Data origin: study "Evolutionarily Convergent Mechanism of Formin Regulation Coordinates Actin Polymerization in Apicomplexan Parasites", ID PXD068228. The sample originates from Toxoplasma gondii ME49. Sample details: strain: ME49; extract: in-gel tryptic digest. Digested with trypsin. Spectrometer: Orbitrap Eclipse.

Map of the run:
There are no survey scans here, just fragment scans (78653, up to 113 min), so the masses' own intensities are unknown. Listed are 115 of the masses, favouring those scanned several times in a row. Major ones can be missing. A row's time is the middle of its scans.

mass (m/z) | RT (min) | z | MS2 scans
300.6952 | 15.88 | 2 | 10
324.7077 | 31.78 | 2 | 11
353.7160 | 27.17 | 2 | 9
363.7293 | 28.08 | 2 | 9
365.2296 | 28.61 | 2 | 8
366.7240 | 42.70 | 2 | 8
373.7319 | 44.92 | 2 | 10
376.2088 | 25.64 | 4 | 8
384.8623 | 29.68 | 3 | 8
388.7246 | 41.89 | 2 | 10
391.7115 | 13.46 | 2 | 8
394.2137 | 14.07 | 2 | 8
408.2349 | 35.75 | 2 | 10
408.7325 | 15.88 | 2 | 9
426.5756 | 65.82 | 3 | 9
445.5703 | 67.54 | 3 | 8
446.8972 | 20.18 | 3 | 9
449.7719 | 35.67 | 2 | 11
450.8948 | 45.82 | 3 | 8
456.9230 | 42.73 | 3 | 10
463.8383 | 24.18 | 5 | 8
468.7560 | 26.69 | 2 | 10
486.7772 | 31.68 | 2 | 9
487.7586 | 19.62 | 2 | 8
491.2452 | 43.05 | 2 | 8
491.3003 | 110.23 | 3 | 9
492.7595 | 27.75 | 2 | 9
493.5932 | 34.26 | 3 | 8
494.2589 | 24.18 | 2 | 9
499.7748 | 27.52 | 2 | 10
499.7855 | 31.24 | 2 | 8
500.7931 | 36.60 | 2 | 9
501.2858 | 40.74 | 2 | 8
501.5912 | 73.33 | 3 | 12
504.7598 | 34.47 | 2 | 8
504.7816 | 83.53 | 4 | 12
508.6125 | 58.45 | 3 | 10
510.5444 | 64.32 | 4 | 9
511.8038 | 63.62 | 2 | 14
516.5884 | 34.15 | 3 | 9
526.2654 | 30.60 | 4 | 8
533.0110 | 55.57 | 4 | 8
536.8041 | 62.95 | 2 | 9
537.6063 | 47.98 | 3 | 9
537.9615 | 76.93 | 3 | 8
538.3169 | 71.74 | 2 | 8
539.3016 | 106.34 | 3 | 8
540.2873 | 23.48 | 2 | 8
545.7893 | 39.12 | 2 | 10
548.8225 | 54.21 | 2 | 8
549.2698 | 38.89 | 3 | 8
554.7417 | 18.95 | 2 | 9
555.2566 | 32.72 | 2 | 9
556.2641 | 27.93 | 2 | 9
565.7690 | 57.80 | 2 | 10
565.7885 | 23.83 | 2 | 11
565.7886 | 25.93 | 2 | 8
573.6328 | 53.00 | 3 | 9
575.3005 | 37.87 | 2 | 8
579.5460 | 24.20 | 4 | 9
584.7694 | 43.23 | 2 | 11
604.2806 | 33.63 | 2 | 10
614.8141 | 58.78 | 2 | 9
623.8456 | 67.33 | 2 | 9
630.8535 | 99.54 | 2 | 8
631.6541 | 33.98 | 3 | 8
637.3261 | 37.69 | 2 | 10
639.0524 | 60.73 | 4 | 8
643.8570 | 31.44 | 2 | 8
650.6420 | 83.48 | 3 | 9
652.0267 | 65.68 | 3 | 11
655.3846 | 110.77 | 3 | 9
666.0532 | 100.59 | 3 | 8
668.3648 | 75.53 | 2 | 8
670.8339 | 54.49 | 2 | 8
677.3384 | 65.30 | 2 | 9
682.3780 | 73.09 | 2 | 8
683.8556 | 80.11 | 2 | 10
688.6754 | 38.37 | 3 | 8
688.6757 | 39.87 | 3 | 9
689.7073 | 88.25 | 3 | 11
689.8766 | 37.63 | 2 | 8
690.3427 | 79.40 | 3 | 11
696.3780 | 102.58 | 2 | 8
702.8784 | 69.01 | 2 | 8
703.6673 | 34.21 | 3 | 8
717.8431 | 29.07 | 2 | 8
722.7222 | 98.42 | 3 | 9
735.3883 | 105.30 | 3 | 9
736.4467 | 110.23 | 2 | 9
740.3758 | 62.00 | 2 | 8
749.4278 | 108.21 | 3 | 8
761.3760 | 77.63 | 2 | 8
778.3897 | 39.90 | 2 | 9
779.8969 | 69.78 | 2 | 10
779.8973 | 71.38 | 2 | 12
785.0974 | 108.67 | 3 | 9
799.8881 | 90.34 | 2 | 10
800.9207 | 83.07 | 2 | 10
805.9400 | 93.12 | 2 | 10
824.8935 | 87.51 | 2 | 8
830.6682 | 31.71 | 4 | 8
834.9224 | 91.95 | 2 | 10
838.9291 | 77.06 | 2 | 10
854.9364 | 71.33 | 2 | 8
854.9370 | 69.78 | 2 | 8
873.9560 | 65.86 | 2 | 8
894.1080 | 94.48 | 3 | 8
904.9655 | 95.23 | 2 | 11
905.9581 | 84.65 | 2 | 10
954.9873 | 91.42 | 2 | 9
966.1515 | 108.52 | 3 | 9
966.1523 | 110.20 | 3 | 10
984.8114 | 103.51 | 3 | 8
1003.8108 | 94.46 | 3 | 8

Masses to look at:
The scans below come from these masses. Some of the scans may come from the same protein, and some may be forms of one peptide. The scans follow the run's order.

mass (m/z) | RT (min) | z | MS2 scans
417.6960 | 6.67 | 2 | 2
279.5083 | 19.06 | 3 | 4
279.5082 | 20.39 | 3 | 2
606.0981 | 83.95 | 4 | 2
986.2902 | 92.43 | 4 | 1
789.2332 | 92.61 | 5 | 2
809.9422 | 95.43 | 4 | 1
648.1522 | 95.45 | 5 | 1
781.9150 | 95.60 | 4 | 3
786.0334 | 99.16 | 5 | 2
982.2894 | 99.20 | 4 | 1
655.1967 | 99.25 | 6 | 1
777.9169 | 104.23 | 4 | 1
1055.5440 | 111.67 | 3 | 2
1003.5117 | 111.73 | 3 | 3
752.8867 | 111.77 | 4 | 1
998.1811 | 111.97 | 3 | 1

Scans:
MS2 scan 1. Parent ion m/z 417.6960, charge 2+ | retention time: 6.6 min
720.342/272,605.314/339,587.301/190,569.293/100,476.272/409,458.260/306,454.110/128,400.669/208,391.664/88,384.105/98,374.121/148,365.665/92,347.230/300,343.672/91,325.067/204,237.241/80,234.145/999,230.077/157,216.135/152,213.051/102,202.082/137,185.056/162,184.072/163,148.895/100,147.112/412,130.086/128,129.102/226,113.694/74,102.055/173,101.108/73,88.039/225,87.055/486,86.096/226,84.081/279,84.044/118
Matched peaks:
y1 147.11
y2 234.15
y3 347.23
y4 476.27
y5 605.31
y6 720.34
b2 230.08
y1-H2O 129.10
y1-NH3 130.09
y2-H2O 216.14
y4-H2O 458.26
y5-H2O 587.30
b2-NH3 213.05
a1 87.06
a2 202.08
int(DEE) 374.12
E-H2O immonium 84.04
K-NH3 immonium 84.08
L/I immonium 86.10
D immonium 88.04
K immonium 101.11
E immonium 102.06
Best candidate: NDEELSK, probability 99%

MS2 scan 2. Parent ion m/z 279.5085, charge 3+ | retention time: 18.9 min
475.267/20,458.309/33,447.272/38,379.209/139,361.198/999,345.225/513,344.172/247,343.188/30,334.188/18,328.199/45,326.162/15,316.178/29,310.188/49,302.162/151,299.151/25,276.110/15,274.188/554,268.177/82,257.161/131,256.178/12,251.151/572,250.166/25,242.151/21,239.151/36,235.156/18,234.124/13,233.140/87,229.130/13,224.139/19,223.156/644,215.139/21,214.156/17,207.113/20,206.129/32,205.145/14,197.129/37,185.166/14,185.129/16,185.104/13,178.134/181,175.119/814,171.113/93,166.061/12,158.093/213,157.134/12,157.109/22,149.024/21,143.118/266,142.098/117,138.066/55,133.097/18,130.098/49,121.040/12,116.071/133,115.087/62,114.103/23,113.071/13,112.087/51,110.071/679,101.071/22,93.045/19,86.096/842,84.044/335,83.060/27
Matched peaks:
y1 175.12
y2 274.19
y3 345.23
y4 458.31
b2 251.15
b3 379.21
y1-H2O 157.11
y1-NH3 158.09
y2-H2O 256.18
y2-NH3 257.16
y3-NH3 328.20
b2-H2O 233.14
b3-H2O 361.20
b4-NH3 475.27
a2 223.16
int(AV-CO) 143.12
int(LA-CO) 157.13
int(AV) 171.11
int(LA) 185.13
int(IQ-CO) 214.16
int(IQ) 242.15
Q-NH3 immonium 84.04
L/I immonium 86.10
Q immonium 101.07
H immonium 110.07
R-NH3 immonium 112.09
Best candidate: HIQLAVR, probability 98%

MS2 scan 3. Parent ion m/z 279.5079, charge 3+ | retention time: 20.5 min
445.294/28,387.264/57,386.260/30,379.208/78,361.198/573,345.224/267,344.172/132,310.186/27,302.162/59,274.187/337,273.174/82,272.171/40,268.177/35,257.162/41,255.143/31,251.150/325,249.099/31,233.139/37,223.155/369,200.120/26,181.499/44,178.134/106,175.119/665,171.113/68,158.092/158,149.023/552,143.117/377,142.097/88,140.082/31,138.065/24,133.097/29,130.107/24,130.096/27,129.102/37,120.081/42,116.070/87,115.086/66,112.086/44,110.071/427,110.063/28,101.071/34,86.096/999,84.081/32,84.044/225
Same precursor as scan 2, but 2 min later. The peaks in common include scan 2's b2, b3, y1, y2 and y3.
Matched peaks:
y1 175.12
y2 274.19
y3 345.22
b2 251.15
b3 379.21
y1-NH3 158.09
y2-NH3 257.16
b2-H2O 233.14
b3-H2O 361.20
a2 223.16
int(AV-CO) 143.12
int(AV) 171.11
Q-NH3 immonium 84.04
L/I immonium 86.10
Q immonium 101.07
H immonium 110.07
R-NH3 immonium 112.09
Best candidate: HIQLAVR, probability 95%

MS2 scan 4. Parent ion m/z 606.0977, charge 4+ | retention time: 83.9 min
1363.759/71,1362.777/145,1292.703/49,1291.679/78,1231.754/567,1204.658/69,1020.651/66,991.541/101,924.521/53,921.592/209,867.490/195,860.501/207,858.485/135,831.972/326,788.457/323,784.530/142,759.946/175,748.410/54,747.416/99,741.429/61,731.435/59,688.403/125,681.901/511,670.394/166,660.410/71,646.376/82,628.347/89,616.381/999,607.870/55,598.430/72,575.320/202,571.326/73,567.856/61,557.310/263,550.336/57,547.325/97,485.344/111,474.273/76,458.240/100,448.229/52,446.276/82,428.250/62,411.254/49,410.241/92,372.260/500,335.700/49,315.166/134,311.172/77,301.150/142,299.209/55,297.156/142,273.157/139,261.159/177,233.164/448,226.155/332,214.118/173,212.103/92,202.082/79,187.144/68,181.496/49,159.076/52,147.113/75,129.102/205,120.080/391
Matched peaks:
y1 147.11
y3 372.26
y4 485.34
y5 598.43
y7 784.53
y8 921.59
y9 1020.65
y10++ 567.86
y11 1231.75
y11++ 616.38
y11+++ 411.25
y12++ 681.90
y13++ 731.44
y14++ 759.95
y15++ 788.46
y16++ 831.97
y17++ 867.49
b2 261.16
b5 474.27
b6 575.32
b7 688.40
y1-H2O 129.10
y11-NH3++ 607.87
y17-H2O++ 858.49
b6-H2O 557.31
b7-H2O 670.39
b8-H2O 741.43
a2 233.16
a5 446.28
a6 547.33
a7 660.41
int(AS) 159.08
int(SGG) 202.08
int(PN) 212.10
int(NV) 214.12
int(PK) 226.16
int(SGGV) 301.15
int(PNV) 311.17
int(GGVT) 315.17
int(PNVH) 448.23
F immonium 120.08
Best candidate: FLGGVTIASGGVMPNVHSVLLPKK, probability 99%

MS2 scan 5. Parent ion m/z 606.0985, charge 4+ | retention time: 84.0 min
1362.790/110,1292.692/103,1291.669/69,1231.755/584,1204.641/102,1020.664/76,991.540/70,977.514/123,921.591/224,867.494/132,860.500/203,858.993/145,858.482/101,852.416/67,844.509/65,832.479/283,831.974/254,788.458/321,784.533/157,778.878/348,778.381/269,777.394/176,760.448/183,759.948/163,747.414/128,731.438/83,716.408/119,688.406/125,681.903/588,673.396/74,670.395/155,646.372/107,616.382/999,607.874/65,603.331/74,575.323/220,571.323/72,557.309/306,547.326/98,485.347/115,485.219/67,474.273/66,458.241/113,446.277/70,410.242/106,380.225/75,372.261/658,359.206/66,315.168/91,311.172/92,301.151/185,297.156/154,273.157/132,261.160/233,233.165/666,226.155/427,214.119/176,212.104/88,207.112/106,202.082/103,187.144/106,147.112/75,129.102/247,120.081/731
The same precursor as scan 4 and at about the same time. Shared peaks include that scan's y11, y11++, y12++, y13++, y14++, y15++, y16++ and y17++.
Matched peaks:
y1 147.11
y3 372.26
y4 485.35
y7 784.53
y8 921.59
y9 1020.66
y11 1231.76
y11++ 616.38
y12 1362.79
y12++ 681.90
y13++ 731.44
y14++ 759.95
y15++ 788.46
y16++ 831.97
y17++ 867.49
b2 261.16
b5 474.27
b6 575.32
b7 688.41
y1-H2O 129.10
y11-NH3++ 607.87
y12-NH3++ 673.40
y17-H2O++ 858.48
b6-H2O 557.31
b7-H2O 670.40
a2 233.17
a5 446.28
a6 547.33
int(SGG) 202.08
int(PN) 212.10
int(NV) 214.12
int(PK) 226.16
int(SGGV) 301.15
int(PNV) 311.17
int(GGVT) 315.17
F immonium 120.08
y14++ isotope 760.45
y16++ isotope 832.48
Best candidate: FLGGVTIASGGVMPNVHSVLLPKK, probability 99%

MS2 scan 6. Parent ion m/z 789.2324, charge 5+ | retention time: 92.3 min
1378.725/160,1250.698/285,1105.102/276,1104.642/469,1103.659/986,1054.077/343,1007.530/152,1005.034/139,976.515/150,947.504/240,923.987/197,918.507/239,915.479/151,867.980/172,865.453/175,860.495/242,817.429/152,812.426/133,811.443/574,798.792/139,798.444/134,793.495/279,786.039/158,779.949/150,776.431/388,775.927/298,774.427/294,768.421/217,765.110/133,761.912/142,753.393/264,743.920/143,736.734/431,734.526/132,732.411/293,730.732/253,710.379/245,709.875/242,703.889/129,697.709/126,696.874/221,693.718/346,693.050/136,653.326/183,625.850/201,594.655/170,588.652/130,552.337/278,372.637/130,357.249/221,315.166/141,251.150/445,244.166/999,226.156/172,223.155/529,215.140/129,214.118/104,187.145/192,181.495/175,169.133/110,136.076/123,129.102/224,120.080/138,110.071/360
Matched peaks:
y2 244.17
y3 357.25
y7 793.50
y10 1103.66
y10++ 552.34
y11 1250.70
y11++ 625.85
y13++ 703.89
y14++ 732.41
y15++ 775.93
y16++ 811.44
y17++ 867.98
y18++ 918.51
b2 251.15
b11++ 653.33
b12++ 709.88
b13++ 753.39
b14++ 817.43
b16++ 947.50
b19++ 1054.08
b20+++ 736.73
b21+++ 774.43
y1-H2O 129.10
y2-H2O 226.16
y15-CH4SO++ 743.92
a2 223.16
precursor-CH4SO^5 776.43
int(TI-CO) 187.15
int(NV) 214.12
int(TI) 215.14
int(GGVT) 315.17
H immonium 110.07
F immonium 120.08
b12++ isotope 710.38
Best candidate: HIQLAVRNDEELSKFLGGVTIASGGVM(+15.99)PNVHSVLLPK, probability 90%

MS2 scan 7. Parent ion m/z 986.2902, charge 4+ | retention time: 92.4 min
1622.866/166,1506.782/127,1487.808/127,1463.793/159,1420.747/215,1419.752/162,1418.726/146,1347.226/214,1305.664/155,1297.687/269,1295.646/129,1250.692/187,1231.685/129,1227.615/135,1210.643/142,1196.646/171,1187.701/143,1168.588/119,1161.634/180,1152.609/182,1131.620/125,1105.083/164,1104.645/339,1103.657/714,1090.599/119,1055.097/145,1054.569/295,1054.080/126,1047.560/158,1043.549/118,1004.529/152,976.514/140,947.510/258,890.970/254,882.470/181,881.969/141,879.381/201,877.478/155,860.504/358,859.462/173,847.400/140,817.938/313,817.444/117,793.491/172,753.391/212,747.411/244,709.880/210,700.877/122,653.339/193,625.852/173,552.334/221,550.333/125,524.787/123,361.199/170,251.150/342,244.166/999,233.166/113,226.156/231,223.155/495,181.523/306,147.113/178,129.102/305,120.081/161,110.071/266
Same neutral mass as scan 6, at another charge and at about the same time. Recurring here: scan 6's b16++, b19++, y2, y7, y10, y10++, y11 and y11++.
Matched peaks:
y1 147.11
y2 244.17
y7 793.49
y10 1103.66
y10++ 552.33
y11 1250.69
y11++ 625.85
y14 1463.79
b2 251.15
b9 1047.56
b11 1305.66
b11++ 653.34
b12 1418.73
b12++ 709.88
b13++ 753.39
b14++ 817.44
b15++ 890.97
b16++ 947.51
b18++ 1004.53
b19++ 1054.08
b22++ 1196.65
y1-H2O 129.10
y2-H2O 226.16
y17-NH3++ 859.46
b3-H2O 361.20
b12-H2O++ 700.88
b15-H2O++ 881.97
b15-NH3++ 882.47
b21-NH3++ 1152.61
a2 223.16
H immonium 110.07
F immonium 120.08
Best candidate: HIQLAVRNDEELSKFLGGVTIASGGVM(+15.99)PNVHSVLLPK, probability 90%

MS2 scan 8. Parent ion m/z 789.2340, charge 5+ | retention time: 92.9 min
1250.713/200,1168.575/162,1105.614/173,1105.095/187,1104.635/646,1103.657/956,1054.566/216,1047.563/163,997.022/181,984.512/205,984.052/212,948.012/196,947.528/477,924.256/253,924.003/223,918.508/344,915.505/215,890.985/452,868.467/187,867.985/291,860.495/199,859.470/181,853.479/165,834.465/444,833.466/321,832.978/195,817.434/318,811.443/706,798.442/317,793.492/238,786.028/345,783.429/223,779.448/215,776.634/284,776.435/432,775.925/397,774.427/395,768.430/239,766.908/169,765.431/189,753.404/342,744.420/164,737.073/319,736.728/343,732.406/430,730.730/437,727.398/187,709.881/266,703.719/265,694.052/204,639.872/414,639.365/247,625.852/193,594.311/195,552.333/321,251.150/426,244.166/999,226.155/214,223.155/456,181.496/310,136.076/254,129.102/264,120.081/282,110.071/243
Same neutral mass as scan 7, in a different charge state and at about the same time. Shared peaks include that scan's b15++, b16++, y2, y7, y10, y10++, y11 and y11++.
Matched peaks:
y2 244.17
y7 793.49
y10 1103.66
y10++ 552.33
y11 1250.71
y11++ 625.85
y14++ 732.41
y15++ 775.93
y16++ 811.44
y17++ 867.99
y18++ 918.51
b2 251.15
b9 1047.56
b12++ 709.88
b14++ 817.43
b15++ 890.99
b15+++ 594.31
b16++ 947.53
b20+++ 736.73
b21+++ 774.43
y1-H2O 129.10
y2-H2O 226.16
y15-H2O++ 766.91
y16-CH4SO++ 779.45
y17-NH3++ 859.47
b8-NH3 915.51
a2 223.16
precursor-CH4SO^5 776.44
H immonium 110.07
F immonium 120.08
precursor-CH4SO^5 isotope 776.63
Best candidate: HIQLAVRNDEELSKFLGGVTIASGGVM(+15.99)PNVHSVLLPK, probability 90%

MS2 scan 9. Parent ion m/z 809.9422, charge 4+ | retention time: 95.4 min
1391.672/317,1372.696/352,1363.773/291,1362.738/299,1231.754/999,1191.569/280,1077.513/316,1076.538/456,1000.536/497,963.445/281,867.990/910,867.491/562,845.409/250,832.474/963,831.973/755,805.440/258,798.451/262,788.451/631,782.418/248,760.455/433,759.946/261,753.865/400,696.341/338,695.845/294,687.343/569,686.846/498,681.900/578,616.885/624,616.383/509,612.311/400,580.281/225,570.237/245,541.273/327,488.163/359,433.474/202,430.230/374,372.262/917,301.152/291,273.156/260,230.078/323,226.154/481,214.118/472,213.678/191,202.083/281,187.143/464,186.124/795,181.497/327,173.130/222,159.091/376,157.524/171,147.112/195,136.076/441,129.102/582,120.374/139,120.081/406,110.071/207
Relative to scan 5, the neutral mass is about 815.37 Da heavier. Recurring here: that scan's y3, y11, y11++, y12++, y14++, y15++, y16++ and y17++. Moved by the same mass: scan 5's b2 to 1076.54 (b9 here).
Matched peaks:
y1 147.11
y3 372.26
y11 1231.75
y11++ 616.38
y12++ 681.90
y14++ 759.95
y15++ 788.45
y16++ 831.97
y17++ 867.49
b2 230.08
b4 488.16
b8 963.45
b9 1076.54
b13++ 695.85
y1-H2O 129.10
b13-H2O++ 686.85
a2 202.08
precursor-H2O++++ 805.44
int(NV-CO) 186.12
int(NV) 214.12
int(PK) 226.15
int(SGGV) 301.15
H immonium 110.07
F immonium 120.08
y11++ isotope 616.89
b13-H2O++ isotope 687.34
b13++ isotope 696.34
y16++ isotope 832.47
y17++ isotope 867.99
Best candidate: NDEELSKFLGGVTIASGGVMPNVHSVLLPKK, probability 90%

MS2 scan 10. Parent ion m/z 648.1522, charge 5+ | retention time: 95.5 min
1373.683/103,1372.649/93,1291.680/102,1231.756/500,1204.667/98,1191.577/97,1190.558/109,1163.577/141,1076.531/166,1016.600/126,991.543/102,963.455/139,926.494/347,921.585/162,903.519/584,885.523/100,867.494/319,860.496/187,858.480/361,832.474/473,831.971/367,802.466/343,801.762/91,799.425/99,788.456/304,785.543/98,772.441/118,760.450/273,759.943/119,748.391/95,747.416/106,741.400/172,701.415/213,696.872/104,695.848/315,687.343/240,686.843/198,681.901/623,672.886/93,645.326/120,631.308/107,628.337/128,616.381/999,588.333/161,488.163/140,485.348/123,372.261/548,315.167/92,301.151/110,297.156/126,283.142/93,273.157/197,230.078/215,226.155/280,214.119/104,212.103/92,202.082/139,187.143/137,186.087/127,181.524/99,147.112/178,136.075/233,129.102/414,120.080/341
The same neutral mass as scan 9, in a different charge state and at about the same time. The peaks in common include scan 9's y3, y11, y11++, y12++, y14++, y15++, y16++ and y17++.
Matched peaks:
y1 147.11
y3 372.26
y4 485.35
y8 921.59
y11 1231.76
y11++ 616.38
y12++ 681.90
y14++ 759.94
y15++ 788.46
y16++ 831.97
y17++ 867.49
b2 230.08
b4 488.16
b8 963.46
b9 1076.53
b11 1190.56
b12++ 645.33
b13++ 695.85
y1-H2O 129.10
y17-H2O++ 858.48
b13-H2O++ 686.84
b13-NH3++ 687.34
a2 202.08
int(PN) 212.10
int(NV) 214.12
int(PK) 226.16
int(SGGV) 301.15
int(GGVT) 315.17
F immonium 120.08
y16++ isotope 832.47
Best candidate: NDEELSKFLGGVTIASGGVMPNVHSVLLPKK, probability 99%

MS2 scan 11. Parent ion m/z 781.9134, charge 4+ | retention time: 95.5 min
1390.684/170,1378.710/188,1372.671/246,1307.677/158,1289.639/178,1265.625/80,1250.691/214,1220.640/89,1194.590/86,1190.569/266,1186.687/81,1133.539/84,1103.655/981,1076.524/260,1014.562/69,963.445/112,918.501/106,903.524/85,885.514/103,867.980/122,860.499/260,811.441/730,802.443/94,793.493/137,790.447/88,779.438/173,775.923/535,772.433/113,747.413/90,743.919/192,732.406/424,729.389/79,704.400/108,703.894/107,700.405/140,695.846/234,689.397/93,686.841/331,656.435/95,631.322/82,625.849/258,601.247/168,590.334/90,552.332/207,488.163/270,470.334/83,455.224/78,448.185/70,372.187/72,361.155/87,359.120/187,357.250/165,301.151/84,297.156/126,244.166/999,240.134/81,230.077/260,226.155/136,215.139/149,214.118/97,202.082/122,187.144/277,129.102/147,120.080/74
Compared with scan 6, the neutral mass is about 817.50 Da lighter. Shared peaks include scan 6's y11, y11++, y13++, y14++, y15++, y16++, y17++ and y18++.
Matched peaks:
y2 244.17
y3 357.25
y4 470.33
y6 656.44
y7 793.49
y10 1103.66
y10++ 552.33
y11 1250.69
y11++ 625.85
y13++ 703.89
y14++ 732.41
y15++ 775.92
y16++ 811.44
y17++ 867.98
y18++ 918.50
b2 230.08
b3 359.12
b4 488.16
b5 601.25
b8 963.45
b9 1076.52
b10 1133.54
b11 1190.57
b12 1289.64
b13 1390.68
b13++ 695.85
y1-H2O 129.10
y2-H2O 226.16
y11-CH4SO 1186.69
y14-CH4SO++ 700.41
y15-CH4SO++ 743.92
y16-CH4SO++ 779.44
b13-H2O 1372.67
b13-H2O++ 686.84
a2 202.08
int(TI-CO) 187.14
int(NV) 214.12
int(TI) 215.14
int(SGGV) 301.15
int(GGVM(+15.99)) 361.16
F immonium 120.08
y13++ isotope 704.40
Best candidate: NDEELSKFLGGVTIASGGVM(+15.99)PNVHSVLLPK, probability 99%

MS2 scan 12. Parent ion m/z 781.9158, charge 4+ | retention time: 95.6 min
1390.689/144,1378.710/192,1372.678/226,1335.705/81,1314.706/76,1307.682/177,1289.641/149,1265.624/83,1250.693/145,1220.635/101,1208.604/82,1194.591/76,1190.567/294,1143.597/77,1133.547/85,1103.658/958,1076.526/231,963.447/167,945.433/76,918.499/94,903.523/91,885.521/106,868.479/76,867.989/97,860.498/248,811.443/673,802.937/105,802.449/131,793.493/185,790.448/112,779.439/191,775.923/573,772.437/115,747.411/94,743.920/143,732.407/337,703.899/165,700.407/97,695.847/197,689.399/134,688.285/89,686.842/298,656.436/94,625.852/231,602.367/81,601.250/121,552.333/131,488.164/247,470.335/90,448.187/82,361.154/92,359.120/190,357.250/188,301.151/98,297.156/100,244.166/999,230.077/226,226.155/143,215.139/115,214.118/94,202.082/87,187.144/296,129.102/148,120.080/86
The same precursor as scan 11 and at about the same time. The peaks in common include scan 11's y11, y11++, y13++, y14++, y15++, y16++, y17++ and y18++.
Matched peaks:
y2 244.17
y3 357.25
y4 470.34
y6 656.44
y7 793.49
y10 1103.66
y10++ 552.33
y11 1250.69
y11++ 625.85
y13++ 703.90
y14++ 732.41
y15++ 775.92
y16++ 811.44
y17++ 867.99
y18++ 918.50
b2 230.08
b3 359.12
b4 488.16
b5 601.25
b6 688.29
b8 963.45
b9 1076.53
b10 1133.55
b11 1190.57
b12 1289.64
b13 1390.69
b13++ 695.85
y1-H2O 129.10
y2-H2O 226.16
y14-CH4SO++ 700.41
y15-CH4SO++ 743.92
y16-CH4SO++ 779.44
y16-NH3++ 802.94
b8-H2O 945.43
b13-H2O 1372.68
b13-H2O++ 686.84
a2 202.08
int(TI-CO) 187.14
int(NV) 214.12
int(TI) 215.14
int(SGGV) 301.15
int(GGVM(+15.99)) 361.15
F immonium 120.08
Best candidate: NDEELSKFLGGVTIASGGVM(+15.99)PNVHSVLLPK, probability 99%

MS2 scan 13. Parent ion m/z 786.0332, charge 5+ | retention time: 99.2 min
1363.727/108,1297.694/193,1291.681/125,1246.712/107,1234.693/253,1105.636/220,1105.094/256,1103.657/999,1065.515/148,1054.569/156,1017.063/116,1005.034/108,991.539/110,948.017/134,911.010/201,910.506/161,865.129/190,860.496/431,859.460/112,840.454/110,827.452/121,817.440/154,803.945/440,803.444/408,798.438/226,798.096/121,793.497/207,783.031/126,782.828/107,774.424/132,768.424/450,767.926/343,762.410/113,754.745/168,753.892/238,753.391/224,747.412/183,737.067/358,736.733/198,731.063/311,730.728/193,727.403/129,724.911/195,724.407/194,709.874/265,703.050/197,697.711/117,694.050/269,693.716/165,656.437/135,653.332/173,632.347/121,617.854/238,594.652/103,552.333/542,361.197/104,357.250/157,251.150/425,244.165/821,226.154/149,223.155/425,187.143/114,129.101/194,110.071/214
Against scan 6, the neutral mass is about 16.00 Da lighter. Recurring here: scan 6's b14++, b20+++, b21+++, y2, y3, y7, y10 and y10++. Moved by the same mass, divided by the ion's charge: that scan's y11 to 1234.69, y11++ to 617.85, y14++ to 724.41, y15++ to 767.93, y16++ to 803.44.
Matched peaks:
y2 244.17
y3 357.25
y6 656.44
y7 793.50
y10 1103.66
y10++ 552.33
y11 1234.69
y11++ 617.85
y14++ 724.41
y15++ 767.93
y16++ 803.44
y18++ 910.51
y21++ 1017.06
b2 251.15
b11++ 653.33
b12++ 709.87
b13++ 753.39
b14++ 817.44
b19+++ 703.05
b20+++ 736.73
b21+++ 774.42
b22+++ 798.10
b25+++ 865.13
y1-H2O 129.10
y2-H2O 226.15
b3-H2O 361.20
a2 223.16
H immonium 110.07
y14++ isotope 724.91
b20+++ isotope 737.07
b13++ isotope 753.89
y15++ isotope 768.42
y16++ isotope 803.95
y18++ isotope 911.01
Best candidate: HIQLAVRNDEELSKFLGGVTIASGGVMPNVHSVLLPK, probability 99%

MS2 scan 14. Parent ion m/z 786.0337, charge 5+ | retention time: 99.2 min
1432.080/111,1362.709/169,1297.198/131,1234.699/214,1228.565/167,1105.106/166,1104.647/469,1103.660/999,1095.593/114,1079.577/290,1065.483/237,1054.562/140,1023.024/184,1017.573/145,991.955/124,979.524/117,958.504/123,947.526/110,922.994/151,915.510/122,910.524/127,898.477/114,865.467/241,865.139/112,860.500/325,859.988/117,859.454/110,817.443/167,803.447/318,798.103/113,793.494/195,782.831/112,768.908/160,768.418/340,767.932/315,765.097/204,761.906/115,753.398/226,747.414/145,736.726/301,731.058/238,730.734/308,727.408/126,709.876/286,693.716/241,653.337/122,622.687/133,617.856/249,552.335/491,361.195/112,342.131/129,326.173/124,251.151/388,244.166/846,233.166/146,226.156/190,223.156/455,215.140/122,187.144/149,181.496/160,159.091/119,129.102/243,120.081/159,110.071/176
The same precursor as scan 13 and at about the same time. The peaks in common include scan 13's y7, y10, y10++, y11, y11++, y15++, y16++ and y18++.
Matched peaks:
y2 244.17
y7 793.49
y10 1103.66
y10++ 552.34
y11 1234.70
y11++ 617.86
y15++ 767.93
y16++ 803.45
y17++ 859.99
y18++ 910.52
y23+++ 765.10
b2 251.15
b11++ 653.34
b12++ 709.88
b13++ 753.40
b14++ 817.44
b16++ 947.53
b20+++ 736.73
b22+++ 798.10
b25++ 1297.20
b25+++ 865.14
y1-H2O 129.10
y2-H2O 226.16
b3-H2O 361.20
b8-NH3 915.51
b20-H2O++ 1095.59
a2 223.16
int(TI-CO) 187.14
int(TI) 215.14
H immonium 110.07
F immonium 120.08
b25+++ isotope 865.47
Best candidate: HIQLAVRNDEELSKFLGGVTIASGGVMPNVHSVLLPK, probability 90%

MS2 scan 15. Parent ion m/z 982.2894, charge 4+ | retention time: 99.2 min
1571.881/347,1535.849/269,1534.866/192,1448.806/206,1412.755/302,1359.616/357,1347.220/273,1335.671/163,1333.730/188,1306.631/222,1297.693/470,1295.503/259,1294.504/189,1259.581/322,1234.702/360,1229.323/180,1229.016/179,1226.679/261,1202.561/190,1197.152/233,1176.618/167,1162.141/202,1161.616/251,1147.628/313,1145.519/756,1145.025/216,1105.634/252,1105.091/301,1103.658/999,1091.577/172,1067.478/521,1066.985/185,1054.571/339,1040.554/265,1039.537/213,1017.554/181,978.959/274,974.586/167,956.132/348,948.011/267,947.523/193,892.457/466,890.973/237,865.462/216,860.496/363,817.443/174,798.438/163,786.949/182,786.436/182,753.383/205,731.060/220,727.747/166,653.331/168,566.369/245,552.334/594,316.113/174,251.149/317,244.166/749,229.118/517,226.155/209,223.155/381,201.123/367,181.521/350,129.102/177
Same neutral mass as scan 13, in a different charge state and at about the same time. Recurring here: scan 13's b2, b11++, b13++, b14++, y2, y10, y10++ and y11.
Matched peaks:
y2 244.17
y10 1103.66
y10++ 552.33
y11 1234.70
y15 1534.87
b2 251.15
b10 1176.62
b11++ 653.33
b13++ 753.38
b14++ 817.44
b15++ 890.97
b16++ 947.52
y1-H2O 129.10
y2-H2O 226.16
a2 223.16
Best candidate: HIQLAVRNDEELSKFLGGVTIASGGVMPNVHSVLLPK, probability 90%

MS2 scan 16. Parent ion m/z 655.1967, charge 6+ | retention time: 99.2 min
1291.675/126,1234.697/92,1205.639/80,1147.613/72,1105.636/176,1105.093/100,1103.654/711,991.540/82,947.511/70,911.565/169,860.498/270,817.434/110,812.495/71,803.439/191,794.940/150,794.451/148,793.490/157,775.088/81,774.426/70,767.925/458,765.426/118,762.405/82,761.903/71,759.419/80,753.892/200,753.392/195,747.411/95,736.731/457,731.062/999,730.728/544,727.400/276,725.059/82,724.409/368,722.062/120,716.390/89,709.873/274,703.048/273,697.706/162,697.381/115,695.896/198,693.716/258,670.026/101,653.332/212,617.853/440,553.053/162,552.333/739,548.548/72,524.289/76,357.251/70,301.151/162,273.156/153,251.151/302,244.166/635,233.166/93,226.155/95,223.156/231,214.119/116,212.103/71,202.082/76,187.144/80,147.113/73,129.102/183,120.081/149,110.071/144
Same neutral mass as scan 14, in a different charge state and at about the same time. The peaks in common include that scan's y2, y7, y10, y10++, y11, y11++, y15++ and y16++.
Matched peaks:
y1 147.11
y2 244.17
y3 357.25
y7 793.49
y10 1103.65
y10++ 552.33
y11 1234.70
y11++ 617.85
y13++ 695.90
y14++ 724.41
y15++ 767.93
y16++ 803.44
b2 251.15
b9++ 524.29
b11++ 653.33
b12++ 709.87
b13++ 753.39
b14++ 817.43
b16++ 947.51
b18+++ 670.03
b19+++ 703.05
b20+++ 736.73
b21+++ 774.43
y1-H2O 129.10
y2-H2O 226.16
a2 223.16
int(SGG) 202.08
int(PN) 212.10
int(NV) 214.12
int(SGGV) 301.15
H immonium 110.07
F immonium 120.08
b13++ isotope 753.89
Best candidate: HIQLAVRNDEELSKFLGGVTIASGGVMPNVHSVLLPK, probability 99%

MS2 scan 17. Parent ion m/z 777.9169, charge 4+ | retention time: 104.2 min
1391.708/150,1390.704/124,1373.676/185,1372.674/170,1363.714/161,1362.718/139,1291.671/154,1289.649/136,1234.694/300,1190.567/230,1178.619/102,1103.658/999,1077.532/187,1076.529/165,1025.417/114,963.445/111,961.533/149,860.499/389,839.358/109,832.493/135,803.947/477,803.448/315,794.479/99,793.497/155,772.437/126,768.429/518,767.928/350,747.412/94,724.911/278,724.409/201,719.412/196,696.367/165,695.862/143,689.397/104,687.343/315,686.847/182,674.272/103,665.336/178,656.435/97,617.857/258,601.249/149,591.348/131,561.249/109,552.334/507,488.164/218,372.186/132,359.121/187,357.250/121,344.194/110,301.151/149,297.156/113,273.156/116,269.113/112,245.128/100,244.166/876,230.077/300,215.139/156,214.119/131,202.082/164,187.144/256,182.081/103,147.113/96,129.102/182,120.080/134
Against scan 11, the neutral mass is about 15.99 Da lighter. The peaks in common include that scan's b12, b13, y2, y3, y6, y7, y10 and y10++. Moved by the same mass, divided by the ion's charge: that scan's y11 to 1234.69, y11++ to 617.86, y14++ to 724.41, y15++ to 767.93, y16++ to 803.45.
Matched peaks:
y1 147.11
y2 244.17
y3 357.25
y6 656.44
y7 793.50
y10 1103.66
y10++ 552.33
y11 1234.69
y11++ 617.86
y14++ 724.41
y15++ 767.93
y16++ 803.45
b2 230.08
b3 359.12
b4 488.16
b5 601.25
b8 963.45
b9 1076.53
b11 1190.57
b12 1289.65
b13 1390.70
y1-H2O 129.10
b13-H2O 1372.67
b13-NH3 1373.68
b13-H2O++ 686.85
b13-NH3++ 687.34
a2 202.08
int(TI-CO) 187.14
int(NV) 214.12
int(TI) 215.14
int(SGGV) 301.15
F immonium 120.08
y14++ isotope 724.91
y15++ isotope 768.43
y16++ isotope 803.95
b9 isotope 1077.53
b13 isotope 1391.71
Best candidate: NDEELSKFLGGVTIASGGVMPNVHSVLLPK, probability 99%

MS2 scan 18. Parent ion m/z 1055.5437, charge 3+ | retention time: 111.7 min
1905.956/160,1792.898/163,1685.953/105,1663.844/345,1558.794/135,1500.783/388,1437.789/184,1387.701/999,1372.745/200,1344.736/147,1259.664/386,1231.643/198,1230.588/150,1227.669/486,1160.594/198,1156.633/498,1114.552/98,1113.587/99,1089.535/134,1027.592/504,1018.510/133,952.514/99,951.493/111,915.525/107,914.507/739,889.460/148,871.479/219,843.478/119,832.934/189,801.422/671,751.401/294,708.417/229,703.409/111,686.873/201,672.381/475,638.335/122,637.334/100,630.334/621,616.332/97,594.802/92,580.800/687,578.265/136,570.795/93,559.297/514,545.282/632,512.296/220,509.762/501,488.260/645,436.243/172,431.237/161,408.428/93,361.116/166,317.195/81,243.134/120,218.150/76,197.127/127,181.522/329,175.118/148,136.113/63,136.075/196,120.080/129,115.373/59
Matched peaks:
y1 175.12
y3 317.20
y4 431.24
y5 488.26
y6 559.30
y7 672.38
y8 801.42
y9 914.51
y10 1027.59
y11 1156.63
y12 1227.67
y13 1387.70
y14 1500.78
y15 1663.84
y16 1792.90
y17 1905.96
b6 512.30
b8 708.42
b9 871.48
b9++ 436.24
b10 1018.51
b10++ 509.76
b11++ 545.28
b12 1160.59
b12++ 580.80
b13 1259.66
b13++ 630.33
b14 1372.75
b14++ 686.87
b15++ 751.40
b16++ 832.93
b17++ 889.46
b2-NH3++ 120.08
b15-CH4SO 1437.79
int(PV) 197.13
int(LE) 243.13
int(C(+57.02)AE) 361.12
int(PVYM(+15.99)A) 578.27
Y immonium 136.08
Best candidate: RVGAGAPVYM(+15.99)AAVLEYLC(+57.02)AEILELAGNAAR, probability 99%

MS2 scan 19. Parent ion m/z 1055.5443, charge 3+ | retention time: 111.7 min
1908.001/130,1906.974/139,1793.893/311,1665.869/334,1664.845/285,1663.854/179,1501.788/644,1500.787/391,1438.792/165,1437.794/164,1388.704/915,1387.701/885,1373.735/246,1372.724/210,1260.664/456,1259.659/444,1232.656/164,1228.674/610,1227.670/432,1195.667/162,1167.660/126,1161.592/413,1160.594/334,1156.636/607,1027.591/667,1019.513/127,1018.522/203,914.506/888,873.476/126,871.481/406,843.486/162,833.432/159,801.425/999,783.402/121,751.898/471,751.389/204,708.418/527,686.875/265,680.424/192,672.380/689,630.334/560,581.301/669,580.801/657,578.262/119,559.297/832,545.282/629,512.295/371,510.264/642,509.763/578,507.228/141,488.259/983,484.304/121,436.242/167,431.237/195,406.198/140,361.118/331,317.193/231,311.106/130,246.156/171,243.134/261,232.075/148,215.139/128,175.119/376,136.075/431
The same precursor as scan 18 and at about the same time. Recurring here: that scan's y8, y9, y10, y11, y12, y13, y14 and y15.
Matched peaks:
y1 175.12
y2 246.16
y3 317.19
y4 431.24
y5 488.26
y6 559.30
y7 672.38
y8 801.43
y9 914.51
y10 1027.59
y11 1156.64
y12 1227.67
y13 1387.70
y14 1500.79
y15 1663.85
b6 512.30
b8 708.42
b9 871.48
b9++ 436.24
b10 1018.52
b10++ 509.76
b11++ 545.28
b12 1160.59
b12++ 580.80
b13 1259.66
b13++ 630.33
b14++ 686.88
b15 1501.79
b15++ 751.39
b16 1664.85
b13-CH4SO 1195.67
b15-CH4SO 1437.79
a6 484.30
a8 680.42
a9 843.49
int(LE-CO) 215.14
int(C(+57.02)A) 232.08
int(LE) 243.13
int(YM(+15.99)) 311.11
int(C(+57.02)AE) 361.12
int(LEY) 406.20
int(PVYM(+15.99)) 507.23
int(PVYM(+15.99)A) 578.26
Y immonium 136.08
b10++ isotope 510.26
b12++ isotope 581.30
b12 isotope 1161.59
y12 isotope 1228.67
b13 isotope 1260.66
y13 isotope 1388.70
b15-CH4SO isotope 1438.79
Best candidate: RVGAGAPVYM(+15.99)AAVLEYLC(+57.02)AEILELAGNAAR, probability 99%

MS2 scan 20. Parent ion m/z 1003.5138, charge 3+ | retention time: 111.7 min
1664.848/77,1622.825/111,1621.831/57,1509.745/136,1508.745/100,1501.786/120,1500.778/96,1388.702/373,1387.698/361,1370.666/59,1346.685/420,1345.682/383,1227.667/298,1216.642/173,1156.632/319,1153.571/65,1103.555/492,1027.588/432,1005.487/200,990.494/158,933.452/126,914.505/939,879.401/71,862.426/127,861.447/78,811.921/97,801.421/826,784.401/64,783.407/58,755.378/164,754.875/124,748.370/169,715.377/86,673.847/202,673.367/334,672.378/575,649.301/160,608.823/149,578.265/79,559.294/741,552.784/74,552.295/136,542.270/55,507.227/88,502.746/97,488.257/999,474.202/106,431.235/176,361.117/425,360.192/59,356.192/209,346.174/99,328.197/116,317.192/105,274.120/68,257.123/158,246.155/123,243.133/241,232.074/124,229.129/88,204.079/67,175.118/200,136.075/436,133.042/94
Relative to scan 18, the neutral mass is about 156.09 Da lighter. Shared peaks include that scan's y7, y8, y9, y10, y11, y12, y13 and y14. Moved by the same mass: scan 18's b9 to 715.38 (b8 here), b13 to 1103.56 (b12 here), b14 to 1216.64 (b13 here).
Matched peaks:
y1 175.12
y2 246.16
y3 317.19
y4 431.24
y5 488.26
y6 559.29
y7 672.38
y8 801.42
y9 914.51
y10 1027.59
y11 1156.63
y12 1227.67
y13 1387.70
y14 1500.78
b5 356.19
b8 715.38
b10 933.45
b12 1103.56
b13 1216.64
b14 1345.68
b15 1508.75
b16 1621.83
y2-NH3 229.13
y6-NH3 542.27
y8-H2O 783.41
y8-NH3 784.40
y13-NH3 1370.67
a5 328.20
int(C(+57.02)A-CO) 204.08
int(C(+57.02)A) 232.07
int(LE) 243.13
int(NAA) 257.12
int(LC(+57.02)) 274.12
int(PVY) 360.19
int(C(+57.02)AE) 361.12
int(LC(+57.02)AE) 474.20
int(PVYM(+15.99)) 507.23
int(PVYM(+15.99)A) 578.27
int(PVYM(+15.99)AA) 649.30
C(cam) immonium 133.04
Y immonium 136.08
b14 isotope 1346.69
y13 isotope 1388.70
y14 isotope 1501.79
b15 isotope 1509.75
Best candidate: VGAGAPVYM(+15.99)AAVLEYLC(+57.02)AEILELAGNAAR, probability 99%

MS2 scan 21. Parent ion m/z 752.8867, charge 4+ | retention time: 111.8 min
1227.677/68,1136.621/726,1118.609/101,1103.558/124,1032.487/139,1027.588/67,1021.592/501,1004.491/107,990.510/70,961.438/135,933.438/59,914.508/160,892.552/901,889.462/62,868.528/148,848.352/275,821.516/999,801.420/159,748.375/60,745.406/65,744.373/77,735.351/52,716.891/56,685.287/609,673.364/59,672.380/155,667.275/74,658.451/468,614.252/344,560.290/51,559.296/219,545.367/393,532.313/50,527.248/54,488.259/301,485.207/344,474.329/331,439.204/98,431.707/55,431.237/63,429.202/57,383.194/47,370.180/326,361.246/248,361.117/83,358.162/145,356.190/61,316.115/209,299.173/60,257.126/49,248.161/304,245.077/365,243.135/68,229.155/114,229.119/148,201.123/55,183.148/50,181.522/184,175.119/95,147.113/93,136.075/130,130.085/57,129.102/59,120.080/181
The same neutral mass as scan 20, in a different charge state and at about the same time. The peaks in common include that scan's y4, y5, y6, y7, y8, y9, y10 and y12.
Matched peaks:
y1 175.12
y4 431.24
y5 488.26
y6 559.30
y7 672.38
y8 801.42
y9 914.51
y10 1027.59
y12 1227.68
b5 356.19
b11 1004.49
b12 1103.56
a2 129.10
Y immonium 136.08
Best candidate: VGAGAPVYM(+15.99)AAVLEYLC(+57.02)AEILELAGNAAR, probability 90%

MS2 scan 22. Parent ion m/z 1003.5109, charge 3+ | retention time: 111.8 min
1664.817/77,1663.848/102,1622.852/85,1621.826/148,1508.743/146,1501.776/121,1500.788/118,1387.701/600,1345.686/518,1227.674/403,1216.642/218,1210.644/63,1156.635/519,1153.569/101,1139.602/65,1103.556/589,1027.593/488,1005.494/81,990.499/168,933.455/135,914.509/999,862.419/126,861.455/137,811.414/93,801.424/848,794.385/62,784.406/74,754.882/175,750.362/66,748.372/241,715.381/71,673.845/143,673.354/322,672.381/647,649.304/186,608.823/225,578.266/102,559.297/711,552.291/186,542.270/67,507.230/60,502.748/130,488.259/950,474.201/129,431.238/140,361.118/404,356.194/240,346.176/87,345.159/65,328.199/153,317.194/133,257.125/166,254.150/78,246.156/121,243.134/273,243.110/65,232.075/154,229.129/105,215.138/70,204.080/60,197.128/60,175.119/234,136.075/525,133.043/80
Same neutral mass as scan 21, at another charge and at about the same time. Shared peaks include that scan's y4, y5, y6, y7, y8, y9, y10 and y12.
Matched peaks:
y1 175.12
y2 246.16
y3 317.19
y4 431.24
y5 488.26
y6 559.30
y7 672.38
y8 801.42
y9 914.51
y10 1027.59
y11 1156.64
y12 1227.67
y13 1387.70
y14 1500.79
y15 1663.85
b5 356.19
b8 715.38
b9 862.42
b10 933.46
b12 1103.56
b13 1216.64
b14 1345.69
b15 1508.74
b16 1621.83
y2-NH3 229.13
y6-NH3 542.27
y11-NH3 1139.60
y12-NH3 1210.64
a5 328.20
int(PV) 197.13
int(C(+57.02)A-CO) 204.08
int(LE-CO) 215.14
int(C(+57.02)A) 232.08
int(AGN) 243.11
int(LE) 243.13
int(NAA) 257.13
int(LC(+57.02)A) 345.16
int(C(+57.02)AE) 361.12
int(LC(+57.02)AE) 474.20
int(PVYM(+15.99)) 507.23
int(PVYM(+15.99)A) 578.27
int(PVYM(+15.99)AA) 649.30
C(cam) immonium 133.04
Y immonium 136.08
Best candidate: VGAGAPVYM(+15.99)AAVLEYLC(+57.02)AEILELAGNAAR, probability 99%

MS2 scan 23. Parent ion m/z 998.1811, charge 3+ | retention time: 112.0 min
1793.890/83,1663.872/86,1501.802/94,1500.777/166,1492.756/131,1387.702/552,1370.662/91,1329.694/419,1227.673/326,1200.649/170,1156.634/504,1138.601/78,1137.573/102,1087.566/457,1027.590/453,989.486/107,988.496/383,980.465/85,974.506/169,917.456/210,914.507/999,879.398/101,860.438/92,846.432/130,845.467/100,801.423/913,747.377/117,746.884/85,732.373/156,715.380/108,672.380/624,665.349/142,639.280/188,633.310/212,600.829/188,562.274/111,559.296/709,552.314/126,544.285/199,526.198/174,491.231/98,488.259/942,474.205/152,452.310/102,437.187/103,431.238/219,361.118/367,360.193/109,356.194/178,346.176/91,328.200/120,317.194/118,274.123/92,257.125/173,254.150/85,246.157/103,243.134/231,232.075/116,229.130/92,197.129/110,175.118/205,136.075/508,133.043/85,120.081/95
Relative to scan 22, the neutral mass is about 15.99 Da lighter. Recurring here: that scan's y7, y8, y9, y10, y11, y12, y13 and y14. Shifted by that mass: that scan's b10 to 917.46, b12 to 1087.57, b13 to 1200.65, b14 to 1329.69, b15 to 1492.76.
Matched peaks:
y1 175.12
y2 246.16
y3 317.19
y4 431.24
y5 488.26
y6 559.30
y7 672.38
y8 801.42
y9 914.51
y10 1027.59
y11 1156.63
y12 1227.67
y13 1387.70
y14 1500.78
b5 356.19
b7 552.31
b8 715.38
b10 917.46
b11 988.50
b12 1087.57
b13 1200.65
b14 1329.69
b15 1492.76
y2-NH3 229.13
a5 328.20
int(PV) 197.13
int(C(+57.02)A) 232.08
int(LE) 243.13
int(NAA) 257.13
int(LC(+57.02)) 274.12
int(PVY) 360.19
int(C(+57.02)AE) 361.12
int(YLC(+57.02)) 437.19
int(LC(+57.02)AE) 474.21
int(PVYM) 491.23
int(PVYMA) 562.27
int(PVYMAA) 633.31
C(cam) immonium 133.04
Y immonium 136.08
Best candidate: VGAGAPVYMAAVLEYLC(+57.02)AEILELAGNAAR, probability 99%

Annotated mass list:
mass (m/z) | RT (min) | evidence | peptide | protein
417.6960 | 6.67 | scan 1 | NDEELSK | Histone H2A (A0A125YX75)
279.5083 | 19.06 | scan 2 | HIQLAVR | Histone H2A (A0A125YX75)
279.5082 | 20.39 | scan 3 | HIQLAVR | Histone H2A (A0A125YX75)
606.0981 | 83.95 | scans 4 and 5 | FLGGVTIASGGVMPNVHSVLLPKK | Histone H2A (A0A125YX75)
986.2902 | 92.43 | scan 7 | HIQLAVRNDEELSKFLGGVTIASGGVM(+15.99)PNVHSVLLPK | Histone H2A (A0A125YX75)
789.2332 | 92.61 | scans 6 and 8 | HIQLAVRNDEELSKFLGGVTIASGGVM(+15.99)PNVHSVLLPK | Histone H2A (A0A125YX75)
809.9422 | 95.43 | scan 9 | NDEELSKFLGGVTIASGGVMPNVHSVLLPKK | Histone H2A (A0A125YX75)
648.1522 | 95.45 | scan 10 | NDEELSKFLGGVTIASGGVMPNVHSVLLPKK | Histone H2A (A0A125YX75)
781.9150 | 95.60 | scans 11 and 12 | NDEELSKFLGGVTIASGGVM(+15.99)PNVHSVLLPK | Histone H2A (A0A125YX75)
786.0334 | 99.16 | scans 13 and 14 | HIQLAVRNDEELSKFLGGVTIASGGVMPNVHSVLLPK | Histone H2A (A0A125YX75)
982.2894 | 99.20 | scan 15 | HIQLAVRNDEELSKFLGGVTIASGGVMPNVHSVLLPK | Histone H2A (A0A125YX75)
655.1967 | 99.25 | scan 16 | HIQLAVRNDEELSKFLGGVTIASGGVMPNVHSVLLPK | Histone H2A (A0A125YX75)
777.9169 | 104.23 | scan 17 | NDEELSKFLGGVTIASGGVMPNVHSVLLPK | Histone H2A (A0A125YX75)
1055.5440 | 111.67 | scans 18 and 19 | RVGAGAPVYM(+15.99)AAVLEYLC(+57.02)AEILELAGNAAR | Histone H2A (A0A125YX75)
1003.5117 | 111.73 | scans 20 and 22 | VGAGAPVYM(+15.99)AAVLEYLC(+57.02)AEILELAGNAAR | Histone H2A (A0A125YX75)
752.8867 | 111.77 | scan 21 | VGAGAPVYM(+15.99)AAVLEYLC(+57.02)AEILELAGNAAR | Histone H2A (A0A125YX75)
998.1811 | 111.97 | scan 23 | VGAGAPVYMAAVLEYLC(+57.02)AEILELAGNAAR | Histone H2A (A0A125YX75)

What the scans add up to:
- Scans 1, 2, 3, 4, 5, 6, 7, 8, 9, 10, 11, 12, 13, 14, 15, 16, 17, 18, 19, 20, 21, 22 and 23: 8 peptides of Histone H2A (TGME49_261250, A0A125YX75). These scans cover residues 96-125 and 136-173 of its 180 residues.